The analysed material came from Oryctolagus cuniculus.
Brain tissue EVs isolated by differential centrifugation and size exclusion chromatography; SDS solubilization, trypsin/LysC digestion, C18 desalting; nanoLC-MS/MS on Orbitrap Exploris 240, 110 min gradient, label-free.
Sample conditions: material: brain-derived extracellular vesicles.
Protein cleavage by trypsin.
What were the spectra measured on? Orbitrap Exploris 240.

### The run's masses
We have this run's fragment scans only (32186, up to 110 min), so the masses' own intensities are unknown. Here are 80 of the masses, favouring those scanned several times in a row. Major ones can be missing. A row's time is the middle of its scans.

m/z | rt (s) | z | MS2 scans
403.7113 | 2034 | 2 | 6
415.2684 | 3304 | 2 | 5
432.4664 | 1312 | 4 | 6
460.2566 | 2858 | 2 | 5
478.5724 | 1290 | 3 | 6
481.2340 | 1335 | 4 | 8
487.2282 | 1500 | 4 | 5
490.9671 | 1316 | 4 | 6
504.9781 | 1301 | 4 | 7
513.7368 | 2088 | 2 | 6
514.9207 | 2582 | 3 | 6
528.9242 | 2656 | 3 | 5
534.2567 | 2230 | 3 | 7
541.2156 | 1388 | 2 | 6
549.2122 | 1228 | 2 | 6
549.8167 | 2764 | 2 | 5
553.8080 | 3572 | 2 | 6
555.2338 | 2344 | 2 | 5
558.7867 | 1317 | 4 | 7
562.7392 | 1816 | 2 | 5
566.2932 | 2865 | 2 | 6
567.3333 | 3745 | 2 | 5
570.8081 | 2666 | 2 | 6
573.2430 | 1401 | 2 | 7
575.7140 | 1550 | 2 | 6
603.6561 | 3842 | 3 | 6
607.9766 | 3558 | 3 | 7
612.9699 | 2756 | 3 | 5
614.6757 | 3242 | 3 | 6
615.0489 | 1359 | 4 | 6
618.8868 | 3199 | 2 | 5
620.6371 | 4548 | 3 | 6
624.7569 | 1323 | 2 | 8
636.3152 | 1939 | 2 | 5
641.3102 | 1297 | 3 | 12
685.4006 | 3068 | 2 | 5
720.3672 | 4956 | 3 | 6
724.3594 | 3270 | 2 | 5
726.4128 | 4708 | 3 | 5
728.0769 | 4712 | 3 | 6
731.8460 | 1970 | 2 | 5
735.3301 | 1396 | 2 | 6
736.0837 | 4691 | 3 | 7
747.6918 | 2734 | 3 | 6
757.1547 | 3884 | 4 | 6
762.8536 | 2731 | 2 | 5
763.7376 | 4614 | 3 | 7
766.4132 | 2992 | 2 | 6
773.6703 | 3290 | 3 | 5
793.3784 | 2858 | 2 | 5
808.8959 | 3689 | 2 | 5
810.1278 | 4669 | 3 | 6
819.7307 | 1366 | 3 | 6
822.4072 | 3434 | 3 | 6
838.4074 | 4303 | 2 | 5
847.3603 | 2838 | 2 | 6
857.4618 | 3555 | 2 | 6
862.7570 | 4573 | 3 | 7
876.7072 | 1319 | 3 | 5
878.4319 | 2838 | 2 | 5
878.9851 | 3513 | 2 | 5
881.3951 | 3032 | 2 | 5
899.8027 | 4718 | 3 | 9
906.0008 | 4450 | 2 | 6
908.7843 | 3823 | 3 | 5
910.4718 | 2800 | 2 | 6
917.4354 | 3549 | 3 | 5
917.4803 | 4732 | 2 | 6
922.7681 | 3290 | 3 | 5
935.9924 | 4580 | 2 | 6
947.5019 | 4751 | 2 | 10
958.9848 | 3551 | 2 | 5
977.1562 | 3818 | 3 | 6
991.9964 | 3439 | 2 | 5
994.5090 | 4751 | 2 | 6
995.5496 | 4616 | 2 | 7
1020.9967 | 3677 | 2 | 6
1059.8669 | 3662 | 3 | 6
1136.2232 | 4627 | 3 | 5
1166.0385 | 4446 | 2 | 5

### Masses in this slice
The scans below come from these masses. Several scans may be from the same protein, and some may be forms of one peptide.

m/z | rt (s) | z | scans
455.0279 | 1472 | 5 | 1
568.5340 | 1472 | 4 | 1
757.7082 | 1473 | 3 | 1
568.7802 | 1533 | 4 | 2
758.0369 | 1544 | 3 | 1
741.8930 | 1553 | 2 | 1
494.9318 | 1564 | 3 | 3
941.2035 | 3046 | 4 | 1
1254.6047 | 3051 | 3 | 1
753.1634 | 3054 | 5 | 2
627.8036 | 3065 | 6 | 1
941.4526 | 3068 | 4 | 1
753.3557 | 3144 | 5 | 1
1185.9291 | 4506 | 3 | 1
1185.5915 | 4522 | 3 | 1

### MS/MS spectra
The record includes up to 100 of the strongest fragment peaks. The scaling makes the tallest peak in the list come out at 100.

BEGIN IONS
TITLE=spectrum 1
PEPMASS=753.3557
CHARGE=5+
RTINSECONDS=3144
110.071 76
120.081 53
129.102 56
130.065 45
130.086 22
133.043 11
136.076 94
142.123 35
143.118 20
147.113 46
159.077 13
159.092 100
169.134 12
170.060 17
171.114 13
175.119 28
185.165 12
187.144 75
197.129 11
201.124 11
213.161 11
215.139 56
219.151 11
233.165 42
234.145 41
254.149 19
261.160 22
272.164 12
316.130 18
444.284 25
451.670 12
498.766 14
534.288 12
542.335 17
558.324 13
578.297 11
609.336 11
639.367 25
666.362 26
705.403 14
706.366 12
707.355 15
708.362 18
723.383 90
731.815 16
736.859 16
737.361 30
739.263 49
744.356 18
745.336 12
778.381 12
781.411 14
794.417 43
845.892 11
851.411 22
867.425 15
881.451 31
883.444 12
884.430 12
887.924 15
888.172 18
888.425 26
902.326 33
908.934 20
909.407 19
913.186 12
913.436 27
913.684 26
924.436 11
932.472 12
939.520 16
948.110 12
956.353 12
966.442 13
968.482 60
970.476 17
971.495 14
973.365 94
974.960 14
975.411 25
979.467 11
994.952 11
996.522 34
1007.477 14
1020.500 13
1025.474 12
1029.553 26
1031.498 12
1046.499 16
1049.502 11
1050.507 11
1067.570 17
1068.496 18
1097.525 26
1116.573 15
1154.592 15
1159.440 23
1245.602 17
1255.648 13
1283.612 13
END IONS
Rank 1: ITGLTEGLHGFHVHQFGDN[Deamidated]TQGC[Carbamidomethyl]TSAGPHFNPLSK
ID confidence: 98%
From: Superoxide dismutase [Cu-Zn] (SOD1, G1TKH3)
Marked peaks:
110.07: imm. H
120.08: imm. F
129.10: y1-18
130.09: y1-17
133.04: imm. C(cam)
147.11: y1
187.14: a2
197.13: b2-18
215.14: b2
234.15: y2
254.15: b3-18
272.16: b3
444.28: y4
498.77: y9^2
534.29: y10^2
558.32: y5
705.40: y6
706.37: internal PHFNPL
736.86: y14^2
851.41: y16^2
908.93: y17^2
939.52: y8
966.44: y18^2
994.95: y19^2
996.52: y9
1031.50: b19^2
1067.57: y10
1068.50: y20^2
1154.59: y11
1255.65: y12

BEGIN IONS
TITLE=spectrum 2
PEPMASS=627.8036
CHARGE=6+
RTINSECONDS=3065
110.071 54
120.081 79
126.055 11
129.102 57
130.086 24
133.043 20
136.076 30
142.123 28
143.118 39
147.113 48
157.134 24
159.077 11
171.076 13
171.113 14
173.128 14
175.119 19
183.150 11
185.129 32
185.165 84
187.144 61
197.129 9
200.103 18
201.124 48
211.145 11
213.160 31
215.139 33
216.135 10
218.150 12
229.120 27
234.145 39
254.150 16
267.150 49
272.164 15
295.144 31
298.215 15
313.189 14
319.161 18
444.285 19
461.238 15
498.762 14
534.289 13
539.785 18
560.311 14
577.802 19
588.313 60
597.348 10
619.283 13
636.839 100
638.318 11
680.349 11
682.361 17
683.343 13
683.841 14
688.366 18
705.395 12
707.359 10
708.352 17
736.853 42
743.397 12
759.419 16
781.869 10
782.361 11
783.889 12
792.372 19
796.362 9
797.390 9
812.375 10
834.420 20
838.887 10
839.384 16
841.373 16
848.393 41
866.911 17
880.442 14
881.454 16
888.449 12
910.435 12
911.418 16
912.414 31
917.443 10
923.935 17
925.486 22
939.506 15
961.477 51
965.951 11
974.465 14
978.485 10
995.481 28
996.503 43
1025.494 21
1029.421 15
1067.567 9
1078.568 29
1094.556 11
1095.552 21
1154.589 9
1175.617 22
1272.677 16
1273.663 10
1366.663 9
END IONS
Compared with scan 1, the neutral mass is about 0.96 Da lighter. Recurring here: that scan's y4, y6, y8, y9^2, y10, y10^2, y11 and y14^2. Moved by the same mass, divided by the ion's charge: that scan's y18^2 to 965.95.
Rank 1: ITGLTEGLHGFHVHQFGDNTQGC[Carbamidomethyl]TSAGPHFNPLSK
ID confidence: 90%
From: Superoxide dismutase [Cu-Zn] (SOD1, G1TKH3)
Marked peaks:
110.07: imm. H
120.08: imm. F
129.10: y1-18
130.09: y1-17
133.04: imm. C(cam)
147.11: y1
187.14: a2
197.13: b2-18
215.14: b2
216.14: y2-18
234.15: y2
254.15: b3-18
272.16: b3
444.29: y4
498.76: y9^2
534.29: y10^2
577.80: y11^2
688.37: y6-17
705.40: y6
736.85: y14^2
792.37: y15-17^2
939.51: y8
965.95: y18^2
1067.57: y10
1154.59: y11
Probably co-isolated: ALIAQLPPPAIDHEQLR (3+, m/z 628.02): y1 175.12, b2 185.13, b3 298.22, y5 682.36, y6 797.39, y9 1078.57, y10 1175.62, y11 1272.68

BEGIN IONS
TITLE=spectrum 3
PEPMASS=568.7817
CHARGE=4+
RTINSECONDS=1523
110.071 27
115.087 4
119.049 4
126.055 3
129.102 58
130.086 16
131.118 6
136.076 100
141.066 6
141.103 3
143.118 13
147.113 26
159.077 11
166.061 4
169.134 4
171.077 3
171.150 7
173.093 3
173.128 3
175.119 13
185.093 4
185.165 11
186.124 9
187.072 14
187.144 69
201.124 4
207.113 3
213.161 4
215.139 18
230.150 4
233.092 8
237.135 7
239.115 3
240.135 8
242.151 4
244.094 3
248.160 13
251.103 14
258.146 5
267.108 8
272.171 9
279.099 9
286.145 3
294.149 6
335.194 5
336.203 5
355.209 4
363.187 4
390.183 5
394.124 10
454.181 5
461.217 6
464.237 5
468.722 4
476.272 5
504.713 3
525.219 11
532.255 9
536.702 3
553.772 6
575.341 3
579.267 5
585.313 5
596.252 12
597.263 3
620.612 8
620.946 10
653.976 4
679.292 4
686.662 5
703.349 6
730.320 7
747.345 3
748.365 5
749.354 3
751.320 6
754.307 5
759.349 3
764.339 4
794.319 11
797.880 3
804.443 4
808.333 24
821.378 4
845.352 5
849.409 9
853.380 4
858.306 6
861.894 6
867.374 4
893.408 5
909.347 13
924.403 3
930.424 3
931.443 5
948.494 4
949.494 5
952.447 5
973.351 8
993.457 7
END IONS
Rank 1: TLVVHEKEDDLGKGGN[Deamidated]DESTK
ID confidence: 95%
From: Superoxide dismutase [Cu-Zn] (SOD1, G1TKH3)
Marked peaks:
110.07: imm. H
129.10: y1-18
130.09: y1-17
147.11: y1
187.14: a2
215.14: b2
230.15: y2-18
248.16: y2
335.19: y3
336.20: internal VVH
464.24: y4
468.72: y9^2
553.77: y11^2
579.27: y5
620.61: y17^3
620.95: y17^3 iso1
686.66: y19^3
751.32: y7
808.33: y8
853.38: y16-17^2
861.89: y16^2
930.42: y17^2
993.46: y10

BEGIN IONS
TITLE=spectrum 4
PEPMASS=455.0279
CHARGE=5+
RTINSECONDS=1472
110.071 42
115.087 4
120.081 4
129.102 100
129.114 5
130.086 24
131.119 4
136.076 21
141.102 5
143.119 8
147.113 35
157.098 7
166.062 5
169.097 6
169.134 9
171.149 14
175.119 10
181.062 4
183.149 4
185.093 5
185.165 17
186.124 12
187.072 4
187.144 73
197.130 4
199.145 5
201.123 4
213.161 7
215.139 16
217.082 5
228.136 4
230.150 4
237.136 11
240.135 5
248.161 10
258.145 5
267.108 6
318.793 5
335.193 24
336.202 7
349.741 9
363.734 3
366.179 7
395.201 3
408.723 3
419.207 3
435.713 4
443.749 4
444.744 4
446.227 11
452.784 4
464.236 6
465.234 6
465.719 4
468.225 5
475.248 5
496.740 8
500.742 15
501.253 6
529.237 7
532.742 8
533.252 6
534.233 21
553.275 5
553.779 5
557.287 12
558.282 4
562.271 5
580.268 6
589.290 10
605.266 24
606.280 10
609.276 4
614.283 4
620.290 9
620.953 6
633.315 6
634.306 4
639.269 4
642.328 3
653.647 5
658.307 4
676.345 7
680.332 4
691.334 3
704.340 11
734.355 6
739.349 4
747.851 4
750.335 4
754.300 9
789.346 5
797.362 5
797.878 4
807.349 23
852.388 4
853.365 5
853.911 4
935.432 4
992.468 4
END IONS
Against scan 3, this peptide measures about 0.99 Da lighter. Shared peaks include scan 3's b2, y1, y2, y3 and y4. Moved by the same mass, divided by the ion's charge: scan 3's y7 to 750.34, y8 to 807.35, y9^2 to 468.23, y10 to 992.47, y11^2 to 553.28.
Rank 1: TLVVHEKEDDLGKGGNDESTK
ID confidence: 99%
From: Superoxide dismutase [Cu-Zn] (SOD1, G1TKH3)
Marked peaks:
110.07: imm. H
129.10: y1-18
130.09: y1-17
147.11: y1
187.14: a2
197.13: b2-18
215.14: b2
230.15: y2-18
248.16: y2
335.19: y3
336.20: internal VVH
366.18: internal VHE
395.20: internal HEK
446.23: b12^3
464.24: y4
468.23: y9^2
496.74: y10^2
553.28: y11^2
553.78: y11^2 iso1
620.29: y17^3
750.34: y7
789.35: y8-18
807.35: y8
852.39: y16-18^2
935.43: y9
992.47: y10

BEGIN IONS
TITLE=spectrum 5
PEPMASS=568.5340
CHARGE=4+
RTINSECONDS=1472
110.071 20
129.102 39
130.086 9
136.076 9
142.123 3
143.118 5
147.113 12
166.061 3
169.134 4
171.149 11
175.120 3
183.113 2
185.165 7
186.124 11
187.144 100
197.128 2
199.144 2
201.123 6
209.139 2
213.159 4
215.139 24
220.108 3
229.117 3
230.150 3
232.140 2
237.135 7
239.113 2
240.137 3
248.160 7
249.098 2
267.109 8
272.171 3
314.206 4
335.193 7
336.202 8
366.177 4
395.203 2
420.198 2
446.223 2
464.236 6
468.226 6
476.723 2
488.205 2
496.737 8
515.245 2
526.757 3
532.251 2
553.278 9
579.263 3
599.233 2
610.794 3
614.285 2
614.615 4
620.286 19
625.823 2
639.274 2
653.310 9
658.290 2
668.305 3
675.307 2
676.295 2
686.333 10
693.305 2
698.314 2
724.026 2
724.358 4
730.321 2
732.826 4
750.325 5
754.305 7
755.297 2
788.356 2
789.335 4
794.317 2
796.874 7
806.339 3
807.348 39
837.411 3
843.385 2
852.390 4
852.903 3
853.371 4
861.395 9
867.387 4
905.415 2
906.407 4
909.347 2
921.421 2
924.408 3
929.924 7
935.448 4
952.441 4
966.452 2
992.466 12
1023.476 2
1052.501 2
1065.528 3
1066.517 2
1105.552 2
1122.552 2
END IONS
The same neutral mass as scan 4, in a different charge state and at about the same time. Shared peaks include scan 4's y7, y8, y9, y9^2, y10, y10^2, y11^2 and y17^3.
Rank 1: TLVVHEKEDDLGKGGNDESTK
ID confidence: 99%
From: Superoxide dismutase [Cu-Zn] (SOD1, G1TKH3)
Marked peaks:
110.07: imm. H
129.10: y1-18
130.09: y1-17
147.11: y1
171.15: internal VV-28
185.17: internal LV-28
186.12: internal GK
187.14: a2
197.13: b2-18
199.14: internal VV
201.12: internal DL-28
209.14: internal VH-28
213.16: internal LV
215.14: b2
229.12: internal DL
230.15: y2-18
237.14: internal VH
239.11: internal HE-28
248.16: y2
249.10: internal HE-18
267.11: internal HE
314.21: b3
335.19: y3
336.20: internal VVH
366.18: internal VHE
395.20: internal HEK
446.22: y4-18
464.24: y4
468.23: y9^2
496.74: y10^2
553.28: y11^2
579.26: y5
610.79: y12^2
620.29: y17^3
653.31: y18^3
668.31: y13^2
686.33: y19^3
693.31: y6
724.03: y20^3
724.36: y20^3 iso1
732.83: y14^2
750.33: y7
788.36: y15-17^2
789.34: y8-18
796.87: y15^2
807.35: y8
852.39: y16-18^2
861.40: y16^2
929.92: y17^2
935.45: y9
992.47: y10
1105.55: y11

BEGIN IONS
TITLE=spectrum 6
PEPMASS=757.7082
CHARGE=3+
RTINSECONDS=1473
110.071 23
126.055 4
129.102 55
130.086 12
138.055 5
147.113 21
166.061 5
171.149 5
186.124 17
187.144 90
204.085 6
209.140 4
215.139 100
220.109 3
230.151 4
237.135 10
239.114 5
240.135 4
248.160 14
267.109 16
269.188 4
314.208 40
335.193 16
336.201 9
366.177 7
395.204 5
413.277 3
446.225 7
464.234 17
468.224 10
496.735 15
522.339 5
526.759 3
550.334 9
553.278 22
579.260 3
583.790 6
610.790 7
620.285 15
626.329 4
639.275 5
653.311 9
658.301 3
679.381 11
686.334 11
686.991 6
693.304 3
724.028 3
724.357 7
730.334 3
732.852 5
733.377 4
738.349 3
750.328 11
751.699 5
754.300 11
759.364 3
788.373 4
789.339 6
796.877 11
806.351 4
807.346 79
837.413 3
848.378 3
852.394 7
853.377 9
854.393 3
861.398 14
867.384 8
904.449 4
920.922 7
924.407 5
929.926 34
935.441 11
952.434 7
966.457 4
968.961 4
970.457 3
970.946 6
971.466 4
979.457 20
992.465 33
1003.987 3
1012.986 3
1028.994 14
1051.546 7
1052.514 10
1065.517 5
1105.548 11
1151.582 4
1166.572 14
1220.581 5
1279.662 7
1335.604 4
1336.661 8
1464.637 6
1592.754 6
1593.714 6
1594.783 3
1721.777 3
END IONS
The same neutral mass as scan 4, at another charge and at about the same time. Recurring here: that scan's y4, y7, y8, y9, y9^2, y10, y10^2 and y11^2.
Rank 1: TLVVHEKEDDLGKGGNDESTK
ID confidence: 99%
From: Superoxide dismutase [Cu-Zn] (SOD1, G1TKH3)
Marked peaks:
110.07: imm. H
129.10: y1-18
130.09: y1-17
147.11: y1
186.12: internal GK
187.14: a2
209.14: internal VH-28
215.14: b2
230.15: y2-18
237.14: internal VH
239.11: internal HE-28
248.16: y2
267.11: internal HE
314.21: b3
335.19: y3
336.20: internal VVH
366.18: internal VHE
395.20: internal HEK
413.28: b4
446.23: y4-18
464.23: y4
468.22: y9^2
496.74: y10^2
522.34: a5
550.33: b5
553.28: y11^2
579.26: y5
583.79: b10^2
610.79: y12^2
653.31: y18^3
679.38: b6
686.33: y19^3
693.30: y6
724.03: y20^3
724.36: y20^3 iso1
750.33: y7
751.70: prec-18^3
788.37: y15-17^2
789.34: y8-18
796.88: y15^2
807.35: y8
852.39: y16-18^2
861.40: y16^2
904.45: b17^2
920.92: y17-18^2
929.93: y17^2
935.44: y9
968.96: b18^2
970.46: y18-18^2
970.95: y18-17^2
979.46: y18^2
992.47: y10
1028.99: y19^2
1051.55: b9
1105.55: y11
1166.57: b10
1220.58: y12
1279.66: b11
1335.60: y13
1336.66: b12
1464.64: y14
1592.75: y15
1721.78: y16

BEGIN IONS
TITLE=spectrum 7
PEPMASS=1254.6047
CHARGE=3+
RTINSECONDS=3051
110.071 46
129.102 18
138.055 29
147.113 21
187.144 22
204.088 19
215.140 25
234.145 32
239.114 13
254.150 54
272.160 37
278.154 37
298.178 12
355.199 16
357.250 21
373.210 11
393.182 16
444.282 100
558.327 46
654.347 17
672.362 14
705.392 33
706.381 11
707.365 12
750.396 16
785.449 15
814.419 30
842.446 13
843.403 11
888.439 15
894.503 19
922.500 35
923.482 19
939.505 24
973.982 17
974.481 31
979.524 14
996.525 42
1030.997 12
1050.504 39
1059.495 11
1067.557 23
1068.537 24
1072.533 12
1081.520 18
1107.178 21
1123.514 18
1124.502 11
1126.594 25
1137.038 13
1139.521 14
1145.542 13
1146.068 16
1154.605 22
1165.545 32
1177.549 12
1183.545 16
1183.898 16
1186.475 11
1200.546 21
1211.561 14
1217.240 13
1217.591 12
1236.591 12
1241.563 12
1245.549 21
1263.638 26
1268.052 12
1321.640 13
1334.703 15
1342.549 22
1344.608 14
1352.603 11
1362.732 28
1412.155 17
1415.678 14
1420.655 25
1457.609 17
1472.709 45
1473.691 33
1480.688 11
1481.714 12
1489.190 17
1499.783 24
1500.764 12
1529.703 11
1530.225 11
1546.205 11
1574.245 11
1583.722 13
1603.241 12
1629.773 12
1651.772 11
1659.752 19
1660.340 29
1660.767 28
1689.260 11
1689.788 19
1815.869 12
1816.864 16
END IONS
Same neutral mass as scan 2, at another charge and at about the same time. The peaks in common include that scan's b3, y1, y2, y4, y6, y8, y10 and y11.
Rank 1: ITGLTEGLHGFHVHQFGDNTQGC[Carbamidomethyl]TSAGPHFNPLSK
ID confidence: 99%
From: Superoxide dismutase [Cu-Zn] (SOD1, G1TKH3)
Marked peaks:
110.07: imm. H
129.10: y1-18
147.11: y1
187.14: a2
215.14: b2
234.15: y2
254.15: b3-18
272.16: b3
298.18: internal PLS
373.21: internal TGLT
444.28: y4
558.33: y5
654.35: b7-18
672.36: b7
705.39: y6
750.40: b14^2
785.45: b8
814.42: b15^2
842.45: y7
894.50: a9
922.50: b9
939.51: y8
973.98: b18^2
974.48: b18^2 iso1
979.52: b10
996.53: y9
1031.00: b19^2
1067.56: y10
1072.53: b20-18^2
1081.52: b20^2
1123.51: y21-17^2
1126.59: b11
1137.04: b21-17^2
1145.54: b21^2
1154.61: y11
1165.55: b22-17^2
1200.55: y22^2
1241.56: y23-17^2
1245.55: b23-17^2
1263.64: b12
1362.73: b13
1412.16: b27^2
1415.68: y13
1420.66: y26^2
1472.71: y14
1480.69: y27-17^2
1489.19: y27^2
1499.78: b14
1574.25: y29^2
1583.72: y15-17
1629.77: y30-18^2
1659.75: b31^2
1689.26: y31^2
1815.87: y17
1816.86: y17 iso1

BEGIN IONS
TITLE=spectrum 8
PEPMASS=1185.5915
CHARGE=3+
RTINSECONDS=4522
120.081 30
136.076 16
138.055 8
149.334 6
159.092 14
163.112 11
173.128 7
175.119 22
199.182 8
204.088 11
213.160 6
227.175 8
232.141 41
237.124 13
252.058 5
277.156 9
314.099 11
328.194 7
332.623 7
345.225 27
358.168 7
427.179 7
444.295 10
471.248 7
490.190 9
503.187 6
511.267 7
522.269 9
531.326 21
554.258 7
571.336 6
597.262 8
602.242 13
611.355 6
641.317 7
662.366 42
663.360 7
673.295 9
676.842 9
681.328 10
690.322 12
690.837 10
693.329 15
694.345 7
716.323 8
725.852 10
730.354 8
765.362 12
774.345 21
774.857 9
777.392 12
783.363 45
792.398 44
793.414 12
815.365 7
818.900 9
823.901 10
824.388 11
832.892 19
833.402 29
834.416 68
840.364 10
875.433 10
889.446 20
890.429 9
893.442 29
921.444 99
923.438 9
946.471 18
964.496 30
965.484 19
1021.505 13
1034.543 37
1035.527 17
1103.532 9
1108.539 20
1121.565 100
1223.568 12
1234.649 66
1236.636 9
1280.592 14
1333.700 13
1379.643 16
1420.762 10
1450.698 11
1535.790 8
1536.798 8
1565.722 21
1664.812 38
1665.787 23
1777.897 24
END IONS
Rank 1: HVGDLGNVTAGSN[Deamidated]GVADVLIEDSVISLSGDMSVIGR
ID confidence: 99%
From: Superoxide dismutase [Cu-Zn] (SOD1, G1TKH3)
Marked peaks:
175.12: y1
199.18: internal LI-28
213.16: internal VL
227.18: internal LI
232.14: y2
328.19: y3-17
345.23: y3
444.30: y4
471.25: internal LIED
511.27: b11^2
522.27: b5
531.33: y5
662.37: y6
681.33: b15-18^2
690.32: b15^2
693.33: b7
725.85: b16^2
774.35: b17-18^2
774.86: b17-17^2
777.39: y7
783.36: b17^2
792.40: b8
823.90: b18-18^2
824.39: b18-17^2
832.89: b18^2
834.42: y8
875.43: b9-18
889.45: b19^2
893.44: b9
921.44: y9
946.47: b10-18
964.50: b10
1021.51: b11
1034.54: y10
1108.54: b12
1121.57: y11
1223.57: b13
1234.65: y12
1280.59: b14
1333.70: y13
1379.64: b15
1420.76: y14
1450.70: b16
1535.79: y15
1536.80: y15 iso1
1565.72: b17
1664.81: b18
1777.90: b19

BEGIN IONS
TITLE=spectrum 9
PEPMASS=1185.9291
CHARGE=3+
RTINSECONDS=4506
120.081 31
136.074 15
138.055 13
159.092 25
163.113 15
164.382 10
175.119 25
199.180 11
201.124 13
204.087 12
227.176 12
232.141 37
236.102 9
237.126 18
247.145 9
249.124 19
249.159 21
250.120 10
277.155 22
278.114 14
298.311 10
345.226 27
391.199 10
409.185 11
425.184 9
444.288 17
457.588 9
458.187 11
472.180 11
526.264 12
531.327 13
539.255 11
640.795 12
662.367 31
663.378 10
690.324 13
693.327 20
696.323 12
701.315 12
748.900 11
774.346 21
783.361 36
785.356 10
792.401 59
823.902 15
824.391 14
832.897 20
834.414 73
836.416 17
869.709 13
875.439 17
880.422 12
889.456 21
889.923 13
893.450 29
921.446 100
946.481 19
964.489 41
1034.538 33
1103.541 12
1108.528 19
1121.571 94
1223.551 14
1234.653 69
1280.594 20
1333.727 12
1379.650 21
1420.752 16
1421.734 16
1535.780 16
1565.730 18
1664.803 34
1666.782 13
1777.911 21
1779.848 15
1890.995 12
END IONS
Rank 1: HVGDLGNVTAGSN[Deamidated]GVADVLIEDSVISLSGDMSVIGR selected as M+1
ID confidence: 90%
From: Superoxide dismutase [Cu-Zn] (SOD1, G1TKH3)
Marked peaks:
175.12: y1
199.18: internal LI-28
201.12: internal VT
227.18: internal LI
232.14: y2
345.23: y3
409.19: b4
444.29: y4
531.33: y5
640.80: b14^2
662.37: y6
690.32: b15^2
693.33: b7
774.35: b17-18^2
783.36: b17^2
792.40: b8
823.90: b18-18^2
824.39: b18-17^2
832.90: b18^2
834.41: y8
875.44: b9-18
880.42: b19-18^2
889.46: b19^2
893.45: b9
921.45: y9
946.48: b10-18
964.49: b10
1034.54: y10
1103.54: y11-18
1108.53: b12
1121.57: y11
1223.55: b13
1234.65: y12
1280.59: b14
1333.73: y13
1379.65: b15
1420.75: y14
1535.78: y15
1565.73: b17
1664.80: b18
1777.91: y17
1891.00: y18

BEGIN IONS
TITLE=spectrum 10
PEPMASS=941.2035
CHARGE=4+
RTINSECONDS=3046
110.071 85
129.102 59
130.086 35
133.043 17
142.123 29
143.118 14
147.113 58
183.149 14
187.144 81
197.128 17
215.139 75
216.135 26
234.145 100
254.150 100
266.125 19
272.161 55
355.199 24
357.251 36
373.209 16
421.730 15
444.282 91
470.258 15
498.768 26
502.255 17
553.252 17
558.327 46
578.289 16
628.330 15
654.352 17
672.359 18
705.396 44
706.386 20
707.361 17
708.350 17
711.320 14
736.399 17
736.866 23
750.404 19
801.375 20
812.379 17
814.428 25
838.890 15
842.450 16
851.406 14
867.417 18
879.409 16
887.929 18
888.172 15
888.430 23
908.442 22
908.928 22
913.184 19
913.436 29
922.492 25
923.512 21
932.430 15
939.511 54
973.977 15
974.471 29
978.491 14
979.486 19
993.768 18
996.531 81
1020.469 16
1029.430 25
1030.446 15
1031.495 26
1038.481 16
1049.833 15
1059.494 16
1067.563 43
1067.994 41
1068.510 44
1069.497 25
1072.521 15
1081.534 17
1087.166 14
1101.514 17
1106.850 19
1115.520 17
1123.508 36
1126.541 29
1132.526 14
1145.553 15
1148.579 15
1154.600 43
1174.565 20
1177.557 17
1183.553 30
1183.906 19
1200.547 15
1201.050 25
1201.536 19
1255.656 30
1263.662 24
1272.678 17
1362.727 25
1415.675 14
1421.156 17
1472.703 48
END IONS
Same neutral mass as scan 2, at another charge and at about the same time. Recurring here: that scan's y1, y2, y4, y6, y8, y9^2, y10 and y11.
Rank 1: ITGLTEGLHGFHVHQFGDNTQGC[Carbamidomethyl]TSAGPHFNPLSK
ID confidence: 99%
From: Superoxide dismutase [Cu-Zn] (SOD1, G1TKH3)
Marked peaks:
110.07: imm. H
129.10: y1-18
130.09: y1-17
133.04: imm. C(cam)
147.11: y1
187.14: a2
197.13: b2-18
215.14: b2
216.14: y2-18
234.15: y2
254.15: b3-18
266.13: internal HQ
272.16: b3
373.21: internal TGLT
421.73: y7^2
444.28: y4
470.26: y8^2
498.77: y9^2
502.26: internal HVHQ
558.33: y5
628.33: y12^2
654.35: b7-18
672.36: b7
705.40: y6
708.35: y13^2
750.40: b14^2
814.43: b15^2
842.45: y7
851.41: y16^2
879.41: y24^3
908.44: y17^2
922.49: b9
939.51: y8
973.98: b18^2
974.47: b18^2 iso1
979.49: y9-17
996.53: y9
1049.83: y29^3
1067.56: y10
1067.99: y20^2
1072.52: b20-18^2
1081.53: b20^2
1106.85: b31^3
1123.51: y21-17^2
1126.54: y31^3
1145.55: b21^2
1154.60: y11
1200.55: y22^2
1201.05: y22^2 iso1
1255.66: y12
1263.66: b12
1362.73: b13
1415.68: y13
1472.70: y14

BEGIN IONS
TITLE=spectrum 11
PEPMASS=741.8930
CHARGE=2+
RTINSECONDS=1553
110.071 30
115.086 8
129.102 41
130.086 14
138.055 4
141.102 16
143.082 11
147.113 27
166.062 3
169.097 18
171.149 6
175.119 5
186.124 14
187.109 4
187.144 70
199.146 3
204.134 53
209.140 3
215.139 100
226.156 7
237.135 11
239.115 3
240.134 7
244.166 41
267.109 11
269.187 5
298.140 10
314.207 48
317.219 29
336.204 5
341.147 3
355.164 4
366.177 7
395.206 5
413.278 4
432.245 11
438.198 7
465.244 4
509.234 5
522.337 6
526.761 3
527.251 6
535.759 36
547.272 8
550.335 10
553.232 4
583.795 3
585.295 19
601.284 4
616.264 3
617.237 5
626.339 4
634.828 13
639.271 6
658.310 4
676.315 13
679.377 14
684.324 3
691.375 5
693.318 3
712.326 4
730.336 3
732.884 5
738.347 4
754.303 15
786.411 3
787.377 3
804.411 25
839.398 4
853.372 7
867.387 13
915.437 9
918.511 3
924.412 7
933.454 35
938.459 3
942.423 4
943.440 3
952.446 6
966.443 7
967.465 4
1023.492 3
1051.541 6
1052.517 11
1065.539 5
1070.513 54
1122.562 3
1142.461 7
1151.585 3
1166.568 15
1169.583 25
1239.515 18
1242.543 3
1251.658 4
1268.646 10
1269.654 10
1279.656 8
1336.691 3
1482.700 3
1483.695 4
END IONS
Against scan 6, this peptide measures about 788.33 Da lighter. Recurring here: that scan's b3, b4, b5, b6, b9, b10, b11 and y1. Moved by the same mass: scan 6's y10 to 204.13 (y2 here), y11 to 317.22 (y3 here), y12 to 432.25 (y4 here), y13 to 547.27 (y5 here), y14 to 676.32 (y6 here).
Rank 1: TLVVHEKEDDLGK
ID confidence: 99%
From: Superoxide dismutase [Cu-Zn] (SOD1, G1TKH3)
Marked peaks:
110.07: imm. H
129.10: y1-18
130.09: y1-17
147.11: y1
171.15: internal VV-28
186.12: y2-18
187.11: y2-17
187.14: a2
199.15: internal VV
204.13: y2
209.14: internal VH-28
215.14: b2
237.14: internal VH
239.12: internal HE-28
267.11: internal HE
314.21: b3
317.22: y3
336.20: internal VVH
366.18: internal VHE
395.21: internal HEK
413.28: b4
432.25: y4
465.24: internal VVHE
522.34: a5
527.25: y9-17^2
535.76: y9^2
547.27: y5
550.34: b5
585.30: y10^2
634.83: y11^2
658.31: y6-18
676.32: y6
679.38: b6
691.38: y12^2
732.88: prec-18^2
787.38: y7-17
804.41: y7
915.44: y8-18
918.51: b8-18
933.45: y8
1051.54: b9
1070.51: y9
1166.57: b10
1169.58: y10
1251.66: a11
1268.65: y11
1269.65: y11 iso1
1279.66: b11

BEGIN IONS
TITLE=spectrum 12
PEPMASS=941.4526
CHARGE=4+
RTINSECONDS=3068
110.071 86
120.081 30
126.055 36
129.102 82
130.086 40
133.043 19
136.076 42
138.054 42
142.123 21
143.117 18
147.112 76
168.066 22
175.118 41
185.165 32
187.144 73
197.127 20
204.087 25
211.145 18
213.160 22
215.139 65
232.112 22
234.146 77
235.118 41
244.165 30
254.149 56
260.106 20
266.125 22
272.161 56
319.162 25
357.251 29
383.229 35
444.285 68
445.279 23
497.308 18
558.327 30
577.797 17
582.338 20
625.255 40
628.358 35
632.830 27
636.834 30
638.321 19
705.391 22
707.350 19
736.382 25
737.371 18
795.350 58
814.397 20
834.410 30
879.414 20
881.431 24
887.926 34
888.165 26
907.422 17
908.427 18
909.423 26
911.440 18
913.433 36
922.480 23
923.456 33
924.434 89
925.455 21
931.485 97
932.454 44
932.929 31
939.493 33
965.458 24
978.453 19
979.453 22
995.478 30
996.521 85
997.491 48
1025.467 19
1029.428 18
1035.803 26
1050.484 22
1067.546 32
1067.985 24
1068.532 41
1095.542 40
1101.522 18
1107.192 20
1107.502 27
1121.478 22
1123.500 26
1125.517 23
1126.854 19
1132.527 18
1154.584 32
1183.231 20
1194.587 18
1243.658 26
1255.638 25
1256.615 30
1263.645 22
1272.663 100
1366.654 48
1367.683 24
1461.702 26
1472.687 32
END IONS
Rank 1: ITGLTEGLHGFHVHQFGDNTQGC[Carbamidomethyl]TSAGPHFNPLSK selected as M+1
ID confidence: 95%
From: Superoxide dismutase [Cu-Zn] (SOD1, G1TKH3)
Marked peaks:
110.07: imm. H
120.08: imm. F
129.10: y1-18
130.09: y1-17
133.04: imm. C(cam)
147.11: y1
187.14: a2
197.13: b2-18
215.14: b2
234.15: y2
244.17: a3
254.15: b3-18
272.16: b3
444.29: y4
558.33: y5
577.80: y11^2
705.39: y6
879.41: y24^3
908.43: y17^2
922.48: y8-17
939.49: y8
965.46: b18-17^2
996.52: y9
1067.55: y10
1067.99: y20^2
1123.50: y21-17^2
1154.58: y11
1183.23: y33^3
1255.64: y12
1263.65: b12
1472.69: y14

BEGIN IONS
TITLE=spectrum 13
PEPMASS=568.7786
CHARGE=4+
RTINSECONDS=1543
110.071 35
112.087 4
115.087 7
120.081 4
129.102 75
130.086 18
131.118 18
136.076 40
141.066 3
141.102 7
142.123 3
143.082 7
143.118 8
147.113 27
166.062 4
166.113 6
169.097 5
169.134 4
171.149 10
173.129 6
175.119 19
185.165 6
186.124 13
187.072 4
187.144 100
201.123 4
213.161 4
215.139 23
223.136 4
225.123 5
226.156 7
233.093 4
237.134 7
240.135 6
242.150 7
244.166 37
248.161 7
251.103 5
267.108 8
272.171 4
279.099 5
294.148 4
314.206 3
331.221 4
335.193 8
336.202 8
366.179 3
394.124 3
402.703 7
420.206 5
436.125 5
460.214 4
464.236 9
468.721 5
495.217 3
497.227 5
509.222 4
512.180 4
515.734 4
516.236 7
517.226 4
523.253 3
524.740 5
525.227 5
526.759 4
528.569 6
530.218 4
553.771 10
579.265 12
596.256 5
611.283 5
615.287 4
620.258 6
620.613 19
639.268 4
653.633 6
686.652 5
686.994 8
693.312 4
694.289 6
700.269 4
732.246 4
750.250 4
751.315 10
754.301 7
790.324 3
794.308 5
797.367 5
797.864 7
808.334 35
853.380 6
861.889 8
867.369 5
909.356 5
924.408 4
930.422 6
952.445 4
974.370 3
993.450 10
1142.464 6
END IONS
The same precursor as scan 3 and at about the same time. Recurring here: that scan's y7, y8, y9^2, y10, y11^2, y16^2, y17^2 and y17^3.
Rank 1: TLVVHEKEDDLGKGGN[Deamidated]DESTK
ID confidence: 98%
From: Superoxide dismutase [Cu-Zn] (SOD1, G1TKH3)
Marked peaks:
110.07: imm. H
129.10: y1-18
130.09: y1-17
147.11: y1
185.17: internal LV-28
186.12: internal GK
187.14: a2
213.16: internal LV
215.14: b2
237.13: internal VH
248.16: y2
267.11: internal HE
314.21: b3
335.19: y3
336.20: internal VVH
366.18: internal VHE
464.24: y4
468.72: y9^2
497.23: y10^2
553.77: y11^2
579.27: y5
611.28: y12^2
620.61: y17^3
653.63: y18^3
694.29: y6
751.32: y7
790.32: y8-18
797.37: y15^2
797.86: y15^2 iso1
808.33: y8
853.38: y16-17^2
861.89: y16^2
930.42: y17^2
993.45: y10

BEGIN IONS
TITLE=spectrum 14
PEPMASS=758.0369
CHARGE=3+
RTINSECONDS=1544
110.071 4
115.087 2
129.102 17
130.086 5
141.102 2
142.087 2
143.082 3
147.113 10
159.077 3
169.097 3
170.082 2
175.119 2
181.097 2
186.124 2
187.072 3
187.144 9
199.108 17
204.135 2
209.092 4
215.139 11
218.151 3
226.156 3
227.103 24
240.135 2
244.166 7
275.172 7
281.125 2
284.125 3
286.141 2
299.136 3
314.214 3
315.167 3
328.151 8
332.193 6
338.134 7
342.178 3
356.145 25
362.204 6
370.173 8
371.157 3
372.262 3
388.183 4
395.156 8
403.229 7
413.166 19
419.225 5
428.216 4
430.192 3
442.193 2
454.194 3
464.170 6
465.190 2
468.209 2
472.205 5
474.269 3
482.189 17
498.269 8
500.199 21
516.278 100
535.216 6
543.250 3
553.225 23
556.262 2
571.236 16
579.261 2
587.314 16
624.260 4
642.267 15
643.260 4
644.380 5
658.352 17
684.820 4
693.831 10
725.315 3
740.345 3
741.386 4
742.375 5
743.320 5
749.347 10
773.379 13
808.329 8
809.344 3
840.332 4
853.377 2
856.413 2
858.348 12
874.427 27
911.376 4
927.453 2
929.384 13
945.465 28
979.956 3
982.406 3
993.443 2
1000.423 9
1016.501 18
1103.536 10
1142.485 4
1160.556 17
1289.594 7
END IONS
The same neutral mass as scan 13, at another charge and at about the same time. The peaks in common include that scan's b2, b3, y1, y5, y8 and y10.
Rank 1: TLVVHEKEDDLGKGGN[Deamidated]DESTK
ID confidence: 60%
From: Superoxide dismutase [Cu-Zn] (SOD1, G1TKH3), if the peptide is right
Marked peaks:
110.07: imm. H
129.10: y1-18
130.09: y1-17
147.11: y1
187.14: a2
215.14: b2
281.13: y5-18^2
314.21: b3
579.26: y5
808.33: y8
853.38: y16-17^2
979.96: y18^2
993.44: y10

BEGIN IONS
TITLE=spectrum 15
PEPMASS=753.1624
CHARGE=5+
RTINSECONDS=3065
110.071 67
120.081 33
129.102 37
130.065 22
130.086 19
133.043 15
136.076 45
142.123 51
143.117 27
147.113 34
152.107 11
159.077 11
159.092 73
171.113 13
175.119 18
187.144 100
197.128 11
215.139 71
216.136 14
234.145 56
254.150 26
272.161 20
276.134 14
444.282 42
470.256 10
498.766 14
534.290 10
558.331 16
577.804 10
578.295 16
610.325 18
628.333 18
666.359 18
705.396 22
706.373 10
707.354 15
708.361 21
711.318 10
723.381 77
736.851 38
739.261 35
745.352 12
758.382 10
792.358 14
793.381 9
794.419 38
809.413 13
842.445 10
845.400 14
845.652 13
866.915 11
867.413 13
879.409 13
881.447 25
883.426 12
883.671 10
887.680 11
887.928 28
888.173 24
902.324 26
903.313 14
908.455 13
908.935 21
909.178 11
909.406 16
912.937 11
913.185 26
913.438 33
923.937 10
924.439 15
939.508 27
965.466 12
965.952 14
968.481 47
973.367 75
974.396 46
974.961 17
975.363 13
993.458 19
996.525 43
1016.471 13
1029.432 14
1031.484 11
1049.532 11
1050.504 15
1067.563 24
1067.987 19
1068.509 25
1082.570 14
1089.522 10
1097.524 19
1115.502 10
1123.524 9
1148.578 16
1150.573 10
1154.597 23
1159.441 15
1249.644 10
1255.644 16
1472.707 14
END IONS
The same neutral mass as scan 2, at another charge and at about the same time. Recurring here: that scan's y8, y9^2, y10, y10^2, y11, y11^2, y14^2 and y18^2.
Rank 1: ITGLTEGLHGFHVHQFGDNTQGC[Carbamidomethyl]TSAGPHFNPLSK
ID confidence: 99%
From: Superoxide dismutase [Cu-Zn] (SOD1, G1TKH3)
Marked peaks:
110.07: imm. H
120.08: imm. F
129.10: y1-18
130.09: y1-17
133.04: imm. C(cam)
147.11: y1
187.14: a2
197.13: b2-18
215.14: b2
216.14: y2-18
234.15: y2
254.15: b3-18
272.16: b3
444.28: y4
470.26: y8^2
498.77: y9^2
534.29: y10^2
558.33: y5
577.80: y11^2
628.33: y12^2
705.40: y6
706.37: internal PHFNPL
736.85: y14^2
842.45: y7
879.41: y24^3
939.51: y8
965.47: b18-17^2
965.95: y18^2
996.53: y9
1067.56: y10
1067.99: y20^2
1154.60: y11
1255.64: y12
1472.71: y14

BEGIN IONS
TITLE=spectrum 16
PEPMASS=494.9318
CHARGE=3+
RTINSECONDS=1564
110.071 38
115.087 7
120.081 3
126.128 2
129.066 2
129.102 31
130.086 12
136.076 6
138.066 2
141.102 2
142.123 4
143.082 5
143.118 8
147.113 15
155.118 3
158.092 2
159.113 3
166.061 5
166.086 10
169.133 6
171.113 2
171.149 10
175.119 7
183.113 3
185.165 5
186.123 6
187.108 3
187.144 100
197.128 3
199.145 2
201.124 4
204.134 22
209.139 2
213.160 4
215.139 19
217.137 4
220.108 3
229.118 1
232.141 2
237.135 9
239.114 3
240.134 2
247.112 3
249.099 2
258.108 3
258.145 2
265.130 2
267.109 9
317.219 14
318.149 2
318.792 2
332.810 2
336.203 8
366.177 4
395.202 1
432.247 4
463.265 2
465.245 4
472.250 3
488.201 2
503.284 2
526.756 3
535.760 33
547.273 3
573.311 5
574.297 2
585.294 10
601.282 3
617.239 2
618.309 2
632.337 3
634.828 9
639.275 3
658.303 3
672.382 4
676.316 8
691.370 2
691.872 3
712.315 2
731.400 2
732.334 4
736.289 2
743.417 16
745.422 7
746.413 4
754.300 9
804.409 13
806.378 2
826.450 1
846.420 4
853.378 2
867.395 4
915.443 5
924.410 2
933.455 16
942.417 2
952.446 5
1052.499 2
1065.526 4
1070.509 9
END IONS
The same neutral mass as scan 11, in a different charge state and at about the same time. Recurring here: scan 11's y6, y7, y8, y9, y9^2, y10^2, y11^2 and y12^2.
Rank 1: TLVVHEKEDDLGK
ID confidence: 99%
From: Superoxide dismutase [Cu-Zn] (SOD1, G1TKH3)
Marked peaks:
110.07: imm. H
129.10: y1-18
130.09: y1-17
143.12: internal LG-28
147.11: y1
159.11: y3^2
171.11: internal LG
171.15: internal VV-28
185.17: internal LV-28
186.12: y2-18
187.11: y2-17
187.14: a2
197.13: b2-18
199.15: internal VV
201.12: internal DL-28
204.13: y2
209.14: internal VH-28
213.16: internal LV
215.14: b2
229.12: internal DL
237.14: internal VH
239.11: internal HE-28
240.13: internal EK-18
249.10: internal HE-18
258.15: internal EK
267.11: internal HE
317.22: y3
336.20: internal VVH
366.18: internal VHE
395.20: internal HEK
432.25: y4
465.25: internal VVHE
488.20: internal KEDD
526.76: y9-18^2
535.76: y9^2
547.27: y5
585.29: y10^2
634.83: y11^2
658.30: y6-18
676.32: y6
691.37: y12^2
691.87: y12^2 iso1
804.41: y7
915.44: y8-18
933.46: y8
1052.50: y9-18
1070.51: y9

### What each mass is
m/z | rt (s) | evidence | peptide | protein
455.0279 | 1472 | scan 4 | TLVVHEKEDDLGKGGNDESTK | SOD1
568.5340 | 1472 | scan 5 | TLVVHEKEDDLGKGGNDESTK | SOD1
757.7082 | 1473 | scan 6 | TLVVHEKEDDLGKGGNDESTK | SOD1
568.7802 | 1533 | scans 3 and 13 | TLVVHEKEDDLGKGGN[Deamidated]DESTK | SOD1
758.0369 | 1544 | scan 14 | TLVVHEKEDDLGKGGN[Deamidated]DESTK (uncertain) | SOD1, if the peptide is right
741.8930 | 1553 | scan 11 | TLVVHEKEDDLGK | SOD1
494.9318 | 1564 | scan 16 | TLVVHEKEDDLGK | SOD1
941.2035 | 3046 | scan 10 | ITGLTEGLHGFHVHQFGDNTQGC[Carbamidomethyl]TSAGPHFNPLSK | SOD1
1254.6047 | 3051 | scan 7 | ITGLTEGLHGFHVHQFGDNTQGC[Carbamidomethyl]TSAGPHFNPLSK | SOD1
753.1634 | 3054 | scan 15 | ITGLTEGLHGFHVHQFGDNTQGC[Carbamidomethyl]TSAGPHFNPLSK | SOD1
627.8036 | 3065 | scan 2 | ITGLTEGLHGFHVHQFGDNTQGC[Carbamidomethyl]TSAGPHFNPLSK | SOD1
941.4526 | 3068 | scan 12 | ITGLTEGLHGFHVHQFGDNTQGC[Carbamidomethyl]TSAGPHFNPLSK selected as M+1 | SOD1
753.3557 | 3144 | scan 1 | ITGLTEGLHGFHVHQFGDN[Deamidated]TQGC[Carbamidomethyl]TSAGPHFNPLSK | SOD1
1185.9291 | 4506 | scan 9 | HVGDLGNVTAGSN[Deamidated]GVADVLIEDSVISLSGDMSVIGR selected as M+1 | SOD1
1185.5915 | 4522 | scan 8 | HVGDLGNVTAGSN[Deamidated]GVADVLIEDSVISLSGDMSVIGR | SOD1

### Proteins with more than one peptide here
- Scans 1, 2, 3, 4, 5, 6, 7, 8, 9, 10, 11, 12, 13, 15 and 16: 4 peptides of Superoxide dismutase [Cu-Zn] (SOD1, G1TKH3). These scans cover residues 35-69 and 80-136 of its 153 residues. Scan 14 may belong here too.